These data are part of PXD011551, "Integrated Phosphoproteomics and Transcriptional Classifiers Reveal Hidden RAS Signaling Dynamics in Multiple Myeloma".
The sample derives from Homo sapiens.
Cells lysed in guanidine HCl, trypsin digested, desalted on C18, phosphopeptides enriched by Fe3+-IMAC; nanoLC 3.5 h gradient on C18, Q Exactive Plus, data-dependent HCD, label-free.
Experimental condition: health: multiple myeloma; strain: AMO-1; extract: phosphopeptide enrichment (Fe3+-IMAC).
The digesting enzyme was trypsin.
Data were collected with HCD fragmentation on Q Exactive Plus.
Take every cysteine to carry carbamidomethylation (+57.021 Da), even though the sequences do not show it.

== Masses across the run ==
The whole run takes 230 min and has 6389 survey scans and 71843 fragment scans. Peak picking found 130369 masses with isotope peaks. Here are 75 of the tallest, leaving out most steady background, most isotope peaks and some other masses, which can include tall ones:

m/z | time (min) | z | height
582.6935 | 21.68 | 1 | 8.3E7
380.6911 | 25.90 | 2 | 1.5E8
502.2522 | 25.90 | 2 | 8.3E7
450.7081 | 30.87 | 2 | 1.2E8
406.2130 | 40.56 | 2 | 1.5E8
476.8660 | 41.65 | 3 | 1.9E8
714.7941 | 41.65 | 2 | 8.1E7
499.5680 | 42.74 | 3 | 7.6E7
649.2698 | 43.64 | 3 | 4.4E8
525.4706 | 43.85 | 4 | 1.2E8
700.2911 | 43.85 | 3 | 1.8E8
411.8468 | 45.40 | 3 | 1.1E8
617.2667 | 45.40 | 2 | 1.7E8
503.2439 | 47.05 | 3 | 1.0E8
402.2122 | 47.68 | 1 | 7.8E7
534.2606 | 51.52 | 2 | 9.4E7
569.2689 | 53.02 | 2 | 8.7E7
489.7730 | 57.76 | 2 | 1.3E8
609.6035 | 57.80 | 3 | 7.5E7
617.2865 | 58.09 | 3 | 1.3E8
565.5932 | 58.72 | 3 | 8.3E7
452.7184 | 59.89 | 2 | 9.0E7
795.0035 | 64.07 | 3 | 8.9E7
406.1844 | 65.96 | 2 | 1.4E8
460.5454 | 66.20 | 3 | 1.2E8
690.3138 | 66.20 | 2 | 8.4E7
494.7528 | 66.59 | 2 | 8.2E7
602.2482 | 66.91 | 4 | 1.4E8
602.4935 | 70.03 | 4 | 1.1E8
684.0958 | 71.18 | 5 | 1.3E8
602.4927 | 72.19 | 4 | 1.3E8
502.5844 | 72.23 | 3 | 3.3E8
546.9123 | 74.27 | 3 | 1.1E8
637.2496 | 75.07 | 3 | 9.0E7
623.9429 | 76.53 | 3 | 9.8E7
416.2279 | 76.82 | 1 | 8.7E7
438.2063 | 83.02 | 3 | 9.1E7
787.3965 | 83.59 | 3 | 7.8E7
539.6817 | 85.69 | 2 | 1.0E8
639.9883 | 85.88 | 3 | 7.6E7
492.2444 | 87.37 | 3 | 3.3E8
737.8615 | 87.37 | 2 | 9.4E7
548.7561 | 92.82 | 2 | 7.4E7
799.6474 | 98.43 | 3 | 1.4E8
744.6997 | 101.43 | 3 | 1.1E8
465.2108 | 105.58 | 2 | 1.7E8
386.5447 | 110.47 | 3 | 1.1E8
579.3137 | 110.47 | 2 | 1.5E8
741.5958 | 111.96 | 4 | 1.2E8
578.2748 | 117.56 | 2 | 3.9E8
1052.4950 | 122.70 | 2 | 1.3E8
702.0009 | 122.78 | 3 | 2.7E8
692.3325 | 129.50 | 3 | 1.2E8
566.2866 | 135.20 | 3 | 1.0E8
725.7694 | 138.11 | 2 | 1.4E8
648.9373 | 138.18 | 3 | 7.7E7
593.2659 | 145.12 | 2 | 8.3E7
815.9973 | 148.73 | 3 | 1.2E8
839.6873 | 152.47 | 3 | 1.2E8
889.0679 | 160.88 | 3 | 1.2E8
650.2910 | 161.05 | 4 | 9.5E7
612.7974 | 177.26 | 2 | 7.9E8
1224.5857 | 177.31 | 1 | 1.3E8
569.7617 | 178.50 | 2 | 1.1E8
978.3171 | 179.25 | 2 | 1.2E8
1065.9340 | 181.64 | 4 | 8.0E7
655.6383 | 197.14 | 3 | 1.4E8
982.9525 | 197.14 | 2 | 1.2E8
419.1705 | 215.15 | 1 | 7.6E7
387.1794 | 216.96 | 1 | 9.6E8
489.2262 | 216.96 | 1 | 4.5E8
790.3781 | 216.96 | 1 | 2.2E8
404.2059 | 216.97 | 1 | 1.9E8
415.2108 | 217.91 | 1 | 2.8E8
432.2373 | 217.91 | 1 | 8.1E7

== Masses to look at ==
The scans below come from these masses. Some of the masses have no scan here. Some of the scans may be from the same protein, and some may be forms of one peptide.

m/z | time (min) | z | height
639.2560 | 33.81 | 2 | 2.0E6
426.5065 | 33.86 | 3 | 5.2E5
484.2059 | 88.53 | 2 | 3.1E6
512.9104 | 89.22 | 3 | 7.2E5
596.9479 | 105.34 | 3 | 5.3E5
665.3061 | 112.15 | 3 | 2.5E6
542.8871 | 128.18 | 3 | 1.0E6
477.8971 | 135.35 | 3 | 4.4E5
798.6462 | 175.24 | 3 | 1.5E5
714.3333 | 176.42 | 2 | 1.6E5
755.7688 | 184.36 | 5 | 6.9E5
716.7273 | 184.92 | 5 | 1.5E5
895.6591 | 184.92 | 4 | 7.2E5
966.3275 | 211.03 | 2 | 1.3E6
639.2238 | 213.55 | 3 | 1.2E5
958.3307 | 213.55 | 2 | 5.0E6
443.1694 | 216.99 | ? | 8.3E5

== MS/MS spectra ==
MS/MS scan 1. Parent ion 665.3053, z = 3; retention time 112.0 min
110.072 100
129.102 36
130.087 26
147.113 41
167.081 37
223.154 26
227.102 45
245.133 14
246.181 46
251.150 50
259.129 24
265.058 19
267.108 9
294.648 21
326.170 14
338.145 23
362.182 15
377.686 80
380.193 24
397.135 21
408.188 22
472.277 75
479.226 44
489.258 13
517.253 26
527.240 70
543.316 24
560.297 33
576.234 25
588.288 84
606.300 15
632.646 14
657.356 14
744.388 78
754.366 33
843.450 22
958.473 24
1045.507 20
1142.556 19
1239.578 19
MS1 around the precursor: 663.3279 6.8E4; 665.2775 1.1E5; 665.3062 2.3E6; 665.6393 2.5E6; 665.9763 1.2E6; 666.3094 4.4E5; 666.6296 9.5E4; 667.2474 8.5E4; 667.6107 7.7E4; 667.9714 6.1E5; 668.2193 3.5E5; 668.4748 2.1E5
Leading candidate: HLEHAPS(+79.97)PSDVSNAPEVK
Conf.: very high
Protein: Lysine-specific demethylase 3A (KDM3A, Q9Y4C1)
Explained peaks: imm(H) 110.072; b5 588.288; b7-H3PO4^2 377.686; y7 744.388; y4 472.277; b10-H3PO4^2 527.240; b2 251.150; y2 246.181; internal PE 227.102; y1 147.113; y1-H2O 129.102; a5 560.297; b7-H3PO4 754.366; b4 517.253; y1-NH3 130.087; a2 223.154; b10^2 576.234; b4^2 259.129; y9 958.473; b3 380.193; y5 543.316; internal EHA 338.145; y8 843.450; b5^2 294.648; y10 1045.507; y11 1142.556; b12-H3PO4 1239.578; internal PS(+79.97) 265.058; b3-H2O 362.182; y12-H3PO4^2 606.300; y6 657.356; precursor-H3PO4^3 632.646; internal PEV 326.170; a4 489.258; internal EH 267.108

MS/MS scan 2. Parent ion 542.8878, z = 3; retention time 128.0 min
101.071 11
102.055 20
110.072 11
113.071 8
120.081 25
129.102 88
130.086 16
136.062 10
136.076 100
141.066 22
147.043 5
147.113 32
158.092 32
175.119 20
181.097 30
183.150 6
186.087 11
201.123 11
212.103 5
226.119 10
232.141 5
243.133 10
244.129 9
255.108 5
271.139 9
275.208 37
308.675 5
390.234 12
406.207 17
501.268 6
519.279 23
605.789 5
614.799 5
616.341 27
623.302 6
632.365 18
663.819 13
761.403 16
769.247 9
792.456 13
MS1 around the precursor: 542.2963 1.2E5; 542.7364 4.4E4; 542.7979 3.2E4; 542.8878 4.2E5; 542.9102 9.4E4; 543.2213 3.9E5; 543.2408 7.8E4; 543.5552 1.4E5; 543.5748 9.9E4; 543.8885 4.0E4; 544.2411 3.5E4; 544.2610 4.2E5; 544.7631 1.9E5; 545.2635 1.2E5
Leading candidate: NAS(+79.97)AS(+79.97)FQELEDKK
Conf.: very high
Protein: DnaJ homolog subfamily C member 2 (DNAJC2, Q99543)
Explained peaks: y1-H2O 129.102; y2 275.208; y1 147.113; a2 158.092; imm(F) 120.081; y4 519.279; imm(E) 102.055; y5 632.365; y6 761.403; y1-NH3 130.086; y3 390.234; b2 186.087; imm(Q) 101.071; y4-H2O 501.268; b3-H3PO4 255.108

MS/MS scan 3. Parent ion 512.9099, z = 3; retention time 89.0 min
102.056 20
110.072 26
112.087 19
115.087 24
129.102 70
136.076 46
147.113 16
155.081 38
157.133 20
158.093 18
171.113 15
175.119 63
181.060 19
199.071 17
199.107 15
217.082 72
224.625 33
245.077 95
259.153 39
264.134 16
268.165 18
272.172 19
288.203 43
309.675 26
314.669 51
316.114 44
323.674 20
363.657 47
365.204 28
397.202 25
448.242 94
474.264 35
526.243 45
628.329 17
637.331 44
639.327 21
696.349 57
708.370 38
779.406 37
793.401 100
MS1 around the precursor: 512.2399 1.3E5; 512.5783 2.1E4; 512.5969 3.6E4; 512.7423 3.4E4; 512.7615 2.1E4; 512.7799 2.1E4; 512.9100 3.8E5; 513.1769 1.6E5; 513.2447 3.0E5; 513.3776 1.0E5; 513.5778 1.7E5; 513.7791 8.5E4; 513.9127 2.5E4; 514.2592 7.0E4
Leading candidate: KESSVPM(+15.99)CQGELR
Conf.: high
Protein: Prolyl 3-hydroxylase OGFOD1 (OGFOD1, Q8N543)
Explained peaks: y1 175.119; b6^2 314.669; y2 288.203; y4 474.264; imm(E) 102.056; imm(R-NH3) 112.087; y1-NH3 158.093; b6 628.329

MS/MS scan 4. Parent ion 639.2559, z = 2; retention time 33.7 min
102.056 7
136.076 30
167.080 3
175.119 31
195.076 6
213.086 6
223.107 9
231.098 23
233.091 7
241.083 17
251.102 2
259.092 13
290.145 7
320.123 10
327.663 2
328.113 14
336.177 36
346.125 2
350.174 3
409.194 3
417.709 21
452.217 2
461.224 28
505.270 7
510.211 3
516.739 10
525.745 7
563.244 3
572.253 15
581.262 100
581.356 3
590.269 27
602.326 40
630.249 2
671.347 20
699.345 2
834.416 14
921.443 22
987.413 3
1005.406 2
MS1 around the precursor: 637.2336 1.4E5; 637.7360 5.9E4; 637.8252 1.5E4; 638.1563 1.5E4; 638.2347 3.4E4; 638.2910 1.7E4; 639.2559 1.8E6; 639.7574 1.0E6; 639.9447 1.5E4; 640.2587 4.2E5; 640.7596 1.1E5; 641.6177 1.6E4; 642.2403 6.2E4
Leading candidate: EESYS(+79.97)PSKDR
Conf.: very high
Protein: Remodeling and spacing factor 1 (RSF1, Q96T23)
Explained peaks: y5 602.326; y6-H3PO4^2 336.177; y1 175.119; imm(Y) 136.076; y8-H3PO4^2 461.224; precursor-H3PO4^2 590.269; a2 231.098; y8-H3PO4 921.443; y7-H3PO4^2 417.709; y6-H3PO4 671.347; b2-H2O 241.083; y7-H3PO4 834.416; b3-H2O 328.113; b2 259.092; internal SY-CO 223.107; y9-H3PO4^2 525.745; y4 505.270; y2 290.145; internal SY-H2O 233.091; a1 102.056; y8^2 510.211; b9-H3PO4 1005.406; internal SY 251.102; b3 346.125; precursor-H2O^2 630.249

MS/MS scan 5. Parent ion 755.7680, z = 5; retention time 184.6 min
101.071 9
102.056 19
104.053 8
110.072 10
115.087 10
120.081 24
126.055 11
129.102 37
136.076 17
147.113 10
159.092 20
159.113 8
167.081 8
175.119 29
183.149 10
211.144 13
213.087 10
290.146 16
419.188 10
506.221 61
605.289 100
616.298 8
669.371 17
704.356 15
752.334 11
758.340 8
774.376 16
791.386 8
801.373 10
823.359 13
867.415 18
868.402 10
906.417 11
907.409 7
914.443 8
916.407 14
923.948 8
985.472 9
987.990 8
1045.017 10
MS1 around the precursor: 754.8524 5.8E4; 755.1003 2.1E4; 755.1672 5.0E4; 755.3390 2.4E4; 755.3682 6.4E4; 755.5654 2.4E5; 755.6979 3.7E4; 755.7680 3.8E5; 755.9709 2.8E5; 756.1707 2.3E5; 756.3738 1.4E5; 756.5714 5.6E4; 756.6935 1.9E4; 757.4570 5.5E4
Leading candidate: KLSDHKLNNT(+79.97)PDSDWLQLKPLAGTDDSVVSEDR picked at isotope +1
Conf.: low
Lower-ranked matches: KLS(+79.97)DHKLNNTPDSDWLQLKPLAGTDDSVVSEDR picked at isotope +1 (very low); KLSDHKLNNTPDS(+79.97)DWLQLKPLAGTDDSVVSEDR picked at isotope +1 (very low)
Protein: Zinc transporter ZIP10 (SLC39A10, Q9ULF5)
Explained peaks (top candidate): y5 605.289; y4 506.221; y1 175.119; imm(W) 159.092; imm(E) 102.056; b15-H3PO4^2 867.415; y2 290.146; y6 704.356; b15^2 916.407; internal PL 211.144; b14^2 823.359; y8 906.417; y3 419.188; internal PL-CO 183.149; imm(H) 110.072; internal PD 213.087; imm(Q) 101.071; b10^2 616.298; b17-H3PO4^2 987.990; y7 791.386; b16-H3PO4^2 923.948; b15-H2O^2 907.409

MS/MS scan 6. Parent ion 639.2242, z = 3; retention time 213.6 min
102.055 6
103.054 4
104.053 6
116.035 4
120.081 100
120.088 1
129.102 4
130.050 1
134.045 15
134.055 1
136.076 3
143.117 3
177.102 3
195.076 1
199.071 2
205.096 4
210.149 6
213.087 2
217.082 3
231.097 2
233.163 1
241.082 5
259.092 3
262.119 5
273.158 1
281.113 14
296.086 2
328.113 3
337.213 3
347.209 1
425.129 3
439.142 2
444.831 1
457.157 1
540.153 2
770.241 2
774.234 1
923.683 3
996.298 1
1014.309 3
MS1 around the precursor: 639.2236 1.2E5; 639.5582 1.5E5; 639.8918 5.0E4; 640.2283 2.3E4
Leading candidate: EES(+79.97)EESDEDMGFGLFD
Conf.: low
Lower-ranked matches: EESEES(+79.97)DEDMGFGLFD (very low)
Protein: Large ribosomal subunit protein uL10 (RPLP0, P05388) (or a close relative)
Explained peaks (top candidate): imm(F) 120.081; y1 134.045; y2 281.113; a1 102.055; imm(M) 104.053; b2-H2O 241.082; internal GFG 262.119; y1-H2O 116.035; internal GF 205.096; internal GF-CO 177.102; internal ES 217.082; b2 259.092; b3-H3PO4 328.113; internal ES-H2O 199.071; a2 231.097; b4-H3PO4 457.157

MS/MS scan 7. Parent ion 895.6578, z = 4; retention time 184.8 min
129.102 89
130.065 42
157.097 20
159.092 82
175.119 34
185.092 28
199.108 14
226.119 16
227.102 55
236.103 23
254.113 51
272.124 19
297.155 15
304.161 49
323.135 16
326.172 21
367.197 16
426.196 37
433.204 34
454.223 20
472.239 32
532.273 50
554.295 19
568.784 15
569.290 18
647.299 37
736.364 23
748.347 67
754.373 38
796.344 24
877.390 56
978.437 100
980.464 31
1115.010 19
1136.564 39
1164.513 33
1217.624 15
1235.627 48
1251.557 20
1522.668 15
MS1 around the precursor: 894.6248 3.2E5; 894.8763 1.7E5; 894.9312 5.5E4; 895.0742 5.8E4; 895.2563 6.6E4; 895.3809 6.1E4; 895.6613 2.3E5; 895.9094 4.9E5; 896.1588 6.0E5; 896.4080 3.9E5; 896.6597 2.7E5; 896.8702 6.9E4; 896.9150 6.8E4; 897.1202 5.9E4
Leading candidate: EAKPGAAEPEVGVPSSLSPSS(+79.97)PSSSWTETDVEER
Conf.: moderate
Lower-ranked matches: EAKPGAAEPEVGVPSSLS(+79.97)PSSPSSSWTETDVEER (very low)
Protein: 2',5'-phosphodiesterase 12 (PDE12, Q6L8Q7)
Explained peaks (top candidate): y8 978.437; internal VG-CO 129.102; imm(W) 159.092; y6 748.347; y7 877.390; internal EP 227.102; internal AAE-H2O 254.113; y4 532.273; y2 304.161; b13 1235.627; b12 1136.564; b8 754.373; y5 647.299; internal PGAAE 426.196; y1 175.119; y3 433.204; y9 1164.513; internal PSSLS 472.239; b10 980.464; internal PS 185.092; y14-H3PO4^2 796.344; b8-H2O 736.364; internal PEV 326.172; y10 1251.557; internal VG 157.097; internal AAE 272.124; b6 554.295; internal PSSLSP 569.290; internal PGA 226.119; b12^2 568.784; b13-H2O 1217.624; internal PGAA 297.155; y13 1522.668; internal EP-CO 199.108

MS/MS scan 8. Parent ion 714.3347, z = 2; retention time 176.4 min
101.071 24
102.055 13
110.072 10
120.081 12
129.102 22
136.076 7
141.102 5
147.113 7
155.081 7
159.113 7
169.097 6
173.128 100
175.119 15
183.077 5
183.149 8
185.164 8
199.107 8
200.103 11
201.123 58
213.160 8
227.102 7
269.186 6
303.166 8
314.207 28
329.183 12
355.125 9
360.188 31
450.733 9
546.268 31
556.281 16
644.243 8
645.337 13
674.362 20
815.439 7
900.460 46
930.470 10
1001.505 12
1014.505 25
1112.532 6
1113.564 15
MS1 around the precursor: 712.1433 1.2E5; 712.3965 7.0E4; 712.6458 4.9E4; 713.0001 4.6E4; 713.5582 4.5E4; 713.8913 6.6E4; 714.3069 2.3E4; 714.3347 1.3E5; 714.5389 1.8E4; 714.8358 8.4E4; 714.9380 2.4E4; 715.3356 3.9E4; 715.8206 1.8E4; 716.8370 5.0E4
Leading candidate: SIQADGLVWGSS(+79.97)K
Conf.: low
Lower-ranked matches: SIQADGLVWGS(+79.97)SK (low)
Protein: Elongation factor 1-beta (EEF1B2, P24534)
Explained peaks (top candidate): a2 173.128; b2 201.123; y5-H3PO4 546.268; y4-H3PO4 360.188; imm(Q) 101.071; y1-H2O 129.102; y6-H3PO4 645.337; y10-H3PO4 1001.505; b3 329.183; internal QA 200.103; y9-H3PO4 930.470; internal LV-CO 185.164; y5 644.243; internal LV 213.160; y3-H3PO4 303.166; y8-H3PO4 815.439; y1 147.113

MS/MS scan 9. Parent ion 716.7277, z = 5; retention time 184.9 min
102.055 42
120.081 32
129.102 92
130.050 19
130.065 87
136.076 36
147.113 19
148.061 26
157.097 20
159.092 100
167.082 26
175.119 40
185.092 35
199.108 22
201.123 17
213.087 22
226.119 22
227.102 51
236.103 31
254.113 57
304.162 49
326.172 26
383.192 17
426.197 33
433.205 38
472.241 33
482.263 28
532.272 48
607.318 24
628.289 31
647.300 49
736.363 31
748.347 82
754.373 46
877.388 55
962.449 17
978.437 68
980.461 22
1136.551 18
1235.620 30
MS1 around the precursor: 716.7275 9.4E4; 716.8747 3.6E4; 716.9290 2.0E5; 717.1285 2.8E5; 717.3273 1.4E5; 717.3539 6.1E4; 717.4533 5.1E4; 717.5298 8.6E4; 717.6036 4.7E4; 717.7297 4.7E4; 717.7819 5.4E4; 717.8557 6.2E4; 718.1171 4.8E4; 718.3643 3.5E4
Leading candidate: EAKPGAAEPEVGVPSSLS(+79.97)PSSPSSSWTETDVEER
Conf.: very low
Lower-ranked matches: EAKPGAAEPEVGVPSSLSPSS(+79.97)PSSSWTETDVEER (very low); EAKPGAAEPEVGVPS(+79.97)SLSPSSPSSSWTETDVEER (very low); EAKPGAAEPEVGVPSS(+79.97)LSPSSPSSSWTETDVEER (very low)
Protein: 2',5'-phosphodiesterase 12 (PDE12, Q6L8Q7), if the peptide is right
Explained peaks (top candidate): imm(W) 159.092; internal VG-CO 129.102; y6 748.347; y8 978.437; y7 877.388; internal EP 227.102; y2 304.162; y5 647.300; y4 532.272; b8 754.373; a1 102.055; y1 175.119; y3 433.205; internal PS 185.092; internal PGAAE 426.197; b8-H2O 736.363; b13 1235.620; internal PEVGV 482.263; internal PS-H2O 167.082; internal PEV 326.172; b7-H2O 607.318; internal EP-CO 199.108; internal PGA 226.119; b10 980.461; internal VG 157.097; b12 1136.551; internal SL 201.123; internal PEVG 383.192; b10-H2O 962.449

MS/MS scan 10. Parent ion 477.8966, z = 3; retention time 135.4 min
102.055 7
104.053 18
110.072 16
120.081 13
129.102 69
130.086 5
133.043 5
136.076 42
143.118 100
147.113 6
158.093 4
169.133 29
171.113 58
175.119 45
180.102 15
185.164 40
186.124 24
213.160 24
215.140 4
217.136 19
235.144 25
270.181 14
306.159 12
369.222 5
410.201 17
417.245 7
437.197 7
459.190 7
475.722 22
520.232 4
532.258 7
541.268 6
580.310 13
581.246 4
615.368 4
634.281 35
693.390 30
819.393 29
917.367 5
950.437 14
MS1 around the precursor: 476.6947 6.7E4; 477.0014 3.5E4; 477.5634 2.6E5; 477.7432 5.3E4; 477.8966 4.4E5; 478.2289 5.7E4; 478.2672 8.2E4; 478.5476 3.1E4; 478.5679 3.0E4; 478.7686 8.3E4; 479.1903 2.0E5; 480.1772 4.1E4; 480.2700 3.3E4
Leading candidate: AVVLMGKNT(+79.97)MMR picked at isotope +1
Conf.: very high
Protein: Large ribosomal subunit protein uL10 (RPLP0, P05388)
Explained peaks: a2 143.118; b2 171.113; y1 175.119; internal VL-CO 185.164; y5-H3PO4 634.281; y7-H3PO4 819.393; internal VL 213.160; internal GK 186.124; y8-H3PO4^2 475.722; imm(M) 104.053; y7-H3PO4^2 410.201; y8-H3PO4 950.437; b3 270.181; y2 306.159; y3 437.197; y7^2 459.190; y9-H3PO4^2 532.258; y7 917.367; y9^2 581.246; y4-H3PO4 520.232; y1-NH3 158.093

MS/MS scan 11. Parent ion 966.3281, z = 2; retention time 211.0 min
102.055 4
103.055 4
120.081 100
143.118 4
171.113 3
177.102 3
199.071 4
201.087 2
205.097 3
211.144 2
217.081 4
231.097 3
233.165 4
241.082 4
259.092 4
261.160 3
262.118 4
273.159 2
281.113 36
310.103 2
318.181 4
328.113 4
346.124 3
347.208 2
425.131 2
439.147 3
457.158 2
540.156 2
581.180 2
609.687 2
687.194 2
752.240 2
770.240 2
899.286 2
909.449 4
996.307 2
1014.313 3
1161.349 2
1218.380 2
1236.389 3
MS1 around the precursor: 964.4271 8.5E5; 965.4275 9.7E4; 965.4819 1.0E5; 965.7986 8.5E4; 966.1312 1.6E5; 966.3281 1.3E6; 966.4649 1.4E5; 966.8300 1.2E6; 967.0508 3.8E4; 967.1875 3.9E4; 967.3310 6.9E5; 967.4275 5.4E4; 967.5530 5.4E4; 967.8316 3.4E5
Leading candidate: EESEES(+79.97)DEDM(+15.99)GFGLFD
Conf.: high
Lower-ranked matches: EES(+79.97)EESDEDM(+15.99)GFGLFD (very low)
Protein: Large ribosomal subunit protein uL10 (RPLP0, P05388) (or a close relative)
Explained peaks (top candidate): imm(F) 120.081; y2 281.113; internal LF-CO 233.165; internal GL-CO 143.118; b3-H2O 328.113; internal ES 217.081; b2 259.092; b2-H2O 241.082; internal ES-H2O 199.071; internal GFG 262.118; a1 102.055; internal FGL 318.181; internal LF 261.160; internal GL 171.113; internal GF 205.097; b3 346.124; a2 231.097; internal GF-CO 177.102; b11-H3PO4 1236.389; b4-H2O 457.158

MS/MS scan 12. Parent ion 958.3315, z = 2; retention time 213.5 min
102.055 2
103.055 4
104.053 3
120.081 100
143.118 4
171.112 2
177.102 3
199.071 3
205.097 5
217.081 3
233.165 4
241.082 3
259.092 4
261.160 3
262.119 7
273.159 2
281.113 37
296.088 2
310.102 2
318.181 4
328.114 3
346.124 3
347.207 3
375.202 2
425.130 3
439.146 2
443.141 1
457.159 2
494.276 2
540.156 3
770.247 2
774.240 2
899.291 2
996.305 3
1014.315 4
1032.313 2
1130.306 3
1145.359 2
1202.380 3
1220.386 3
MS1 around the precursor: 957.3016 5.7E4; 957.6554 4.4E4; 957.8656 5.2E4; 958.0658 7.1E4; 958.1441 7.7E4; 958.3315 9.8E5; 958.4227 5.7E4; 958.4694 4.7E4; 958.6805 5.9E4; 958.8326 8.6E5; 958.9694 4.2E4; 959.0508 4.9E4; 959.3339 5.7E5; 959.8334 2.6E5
Relative to scan 11, this peptide measures about 15.99 Da lighter. Shared peaks include that scan's b2, b3 and y2.
Leading candidate: EESEES(+79.97)DEDMGFGLFD
Conf.: high
Lower-ranked matches: EES(+79.97)EESDEDMGFGLFD (very low)
Protein: Large ribosomal subunit protein uL10 (RPLP0, P05388) (or a close relative)
Explained peaks (top candidate): imm(F) 120.081; y2 281.113; internal GFG 262.119; internal GF 205.097; internal LF-CO 233.165; internal FGL 318.181; internal GL-CO 143.118; b2 259.092; internal GF-CO 177.102; internal ES 217.081; b3-H2O 328.114; b11-H3PO4 1220.386; internal ES-H2O 199.071; b2-H2O 241.082; imm(M) 104.053; b9 1130.306; b3 346.124; internal LF 261.160; a1 102.055; internal GL 171.112; internal GFGL 375.202; b4-H2O 457.159; b9-H3PO4 1032.313

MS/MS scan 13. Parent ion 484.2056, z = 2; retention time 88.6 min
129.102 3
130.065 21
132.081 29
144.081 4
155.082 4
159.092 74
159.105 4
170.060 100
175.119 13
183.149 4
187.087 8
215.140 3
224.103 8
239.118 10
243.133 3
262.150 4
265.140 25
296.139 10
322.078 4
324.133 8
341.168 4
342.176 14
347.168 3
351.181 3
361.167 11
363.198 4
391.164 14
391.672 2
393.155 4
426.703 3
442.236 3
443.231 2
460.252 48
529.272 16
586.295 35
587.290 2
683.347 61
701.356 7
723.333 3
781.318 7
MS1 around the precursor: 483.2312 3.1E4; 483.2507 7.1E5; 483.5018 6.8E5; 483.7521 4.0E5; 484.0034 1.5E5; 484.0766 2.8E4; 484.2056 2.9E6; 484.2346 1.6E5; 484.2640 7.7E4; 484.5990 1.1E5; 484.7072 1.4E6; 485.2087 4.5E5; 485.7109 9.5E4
Leading candidate: WPGS(+79.97)PTSR
Conf.: very high
Protein: Forkhead box protein O3 (FOXO3, O43524)
Explained peaks: imm(W) 159.092; y7-H3PO4 683.347; y4 460.252; y6-H3PO4 586.295; y5-H3PO4^2 265.140; y5-H3PO4 529.272; y7-H3PO4^2 342.176; y7^2 391.164; y1 175.119; y7 781.318; y2 262.150; internal PGS(+79.97) 322.078; y3 363.198; internal PG 155.082; y4-H2O 442.236

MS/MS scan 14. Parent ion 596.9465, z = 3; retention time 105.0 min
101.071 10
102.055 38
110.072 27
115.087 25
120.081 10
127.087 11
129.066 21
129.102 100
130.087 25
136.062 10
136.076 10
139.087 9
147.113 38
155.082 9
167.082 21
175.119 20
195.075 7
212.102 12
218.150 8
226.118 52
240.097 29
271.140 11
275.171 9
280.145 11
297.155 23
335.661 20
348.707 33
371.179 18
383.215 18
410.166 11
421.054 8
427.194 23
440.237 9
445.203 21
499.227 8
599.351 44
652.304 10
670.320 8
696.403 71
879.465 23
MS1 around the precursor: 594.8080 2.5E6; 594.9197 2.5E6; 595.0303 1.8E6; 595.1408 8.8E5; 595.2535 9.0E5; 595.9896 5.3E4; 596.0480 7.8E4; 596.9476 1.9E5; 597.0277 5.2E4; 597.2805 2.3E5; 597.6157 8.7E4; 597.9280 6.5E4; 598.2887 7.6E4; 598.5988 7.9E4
Leading candidate: QQSTPQAANS(+79.97)PPNLGAK
Conf.: very high
Protein: Lysine-specific demethylase 3A (KDM3A, Q9Y4C1)
Explained peaks: y1-H2O 129.102; y7 696.403; internal PQ 226.118; y6 599.351; y1 147.113; y7^2 348.707; b2-NH3 240.097; y1-NH3 130.087; y9-H3PO4 879.465; b4-H2O 427.194; internal PQA 297.155; internal GA 129.066; b4 445.203; y8-H3PO4^2 383.215; internal PN 212.102; internal QAA 271.140; a1 101.071; b6-H2O 652.304; y9-H3PO4^2 440.237; y3 275.171; y2 218.150; b6 670.320

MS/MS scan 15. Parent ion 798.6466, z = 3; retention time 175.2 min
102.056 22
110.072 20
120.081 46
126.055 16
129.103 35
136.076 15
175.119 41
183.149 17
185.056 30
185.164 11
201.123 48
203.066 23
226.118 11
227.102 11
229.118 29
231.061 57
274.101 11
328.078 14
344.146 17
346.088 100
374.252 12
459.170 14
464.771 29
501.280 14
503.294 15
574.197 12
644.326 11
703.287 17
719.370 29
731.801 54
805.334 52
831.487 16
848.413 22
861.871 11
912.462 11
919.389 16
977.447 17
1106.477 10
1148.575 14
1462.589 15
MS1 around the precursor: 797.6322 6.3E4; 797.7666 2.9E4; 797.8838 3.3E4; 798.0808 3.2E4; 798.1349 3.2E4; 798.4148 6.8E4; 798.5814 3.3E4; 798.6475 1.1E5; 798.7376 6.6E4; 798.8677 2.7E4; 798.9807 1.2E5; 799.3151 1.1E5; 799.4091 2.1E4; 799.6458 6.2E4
Leading candidate: DDDIDLFGS(+79.97)DDEEESEEAKR
Conf.: very high
Protein: Elongation factor 1-beta (EEF1B2, P24534)
Explained peaks: b3 346.088; b2 231.061; y13-H3PO4^2 731.801; y14-H3PO4^2 805.334; internal DI-CO 201.123; imm(F) 120.081; y1 175.119; y6 719.370; internal DI 229.118; a2 203.066; imm(E) 102.056; y7 848.413; y12-H3PO4^2 703.287; y8 977.447; internal DDI 344.146; y16-H3PO4^2 919.389; y4 503.294; y13-H3PO4 1462.589; b3-H2O 328.078; b4 459.170; b5 574.197; y3 374.252; y15-H3PO4^2 861.871; y9 1106.477

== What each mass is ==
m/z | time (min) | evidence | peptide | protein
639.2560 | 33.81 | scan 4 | EESYS(+79.97)PSKDR | RSF1
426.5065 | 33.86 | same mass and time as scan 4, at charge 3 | EESYS(+79.97)PSKDR | RSF1
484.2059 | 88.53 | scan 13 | WPGS(+79.97)PTSR | FOXO3
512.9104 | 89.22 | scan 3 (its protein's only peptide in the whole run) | KESSVPM(+15.99)CQGELR | OGFOD1 (rests on one peptide)
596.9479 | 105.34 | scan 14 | QQSTPQAANS(+79.97)PPNLGAK | KDM3A
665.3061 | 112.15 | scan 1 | HLEHAPS(+79.97)PSDVSNAPEVK | KDM3A
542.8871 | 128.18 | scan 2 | NAS(+79.97)AS(+79.97)FQELEDKK | DNAJC2
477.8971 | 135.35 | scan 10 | AVVLMGKNT(+79.97)MMR picked at isotope +1 | RPLP0
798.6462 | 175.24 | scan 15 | DDDIDLFGS(+79.97)DDEEESEEAKR | EEF1B2
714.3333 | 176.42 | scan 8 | SIQADGLVWGSS(+79.97)K (site uncertain) | EEF1B2
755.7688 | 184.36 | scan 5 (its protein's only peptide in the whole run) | KLSDHKLNNT(+79.97)PDSDWLQLKPLAGTDDSVVSEDR picked at isotope +1 (site uncertain) | SLC39A10 (rests on one peptide)
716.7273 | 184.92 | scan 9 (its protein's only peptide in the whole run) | EAKPGAAEPEVGVPSSLS(+79.97)PSSPSSSWTETDVEER (only a guess) | PDE12, if the peptide is right (rests on one peptide)
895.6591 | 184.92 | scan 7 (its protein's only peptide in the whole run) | EAKPGAAEPEVGVPSSLSPSS(+79.97)PSSSWTETDVEER (site uncertain) | PDE12 (rests on one peptide)
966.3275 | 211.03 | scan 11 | EESEES(+79.97)DEDM(+15.99)GFGLFD (site uncertain) | RPLP0 (or a close relative)
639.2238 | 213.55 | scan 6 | EES(+79.97)EESDEDMGFGLFD (site uncertain) | RPLP0 (or a close relative)
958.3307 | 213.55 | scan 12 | EESEES(+79.97)DEDMGFGLFD (site uncertain) | RPLP0 (or a close relative)
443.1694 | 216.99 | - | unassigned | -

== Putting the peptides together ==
- Scans 1 and 14: 2 peptides of Lysine-specific demethylase 3A (KDM3A, Q9Y4C1). These scans cover residues 316-332 and 439-456 of its 1321 residues.
- Scans 6, 10, 11 and 12: 2 peptides of Large ribosomal subunit protein uL10 (RPLP0, P05388). These scans cover residues 51-62 and 302-317 of its 317 residues. 1 of the peptides could also come from a close relative.
- Scans 8 and 15: 2 peptides of Elongation factor 1-beta (EEF1B2, P24534). These scans cover residues 98-117 and 164-176 of its 225 residues.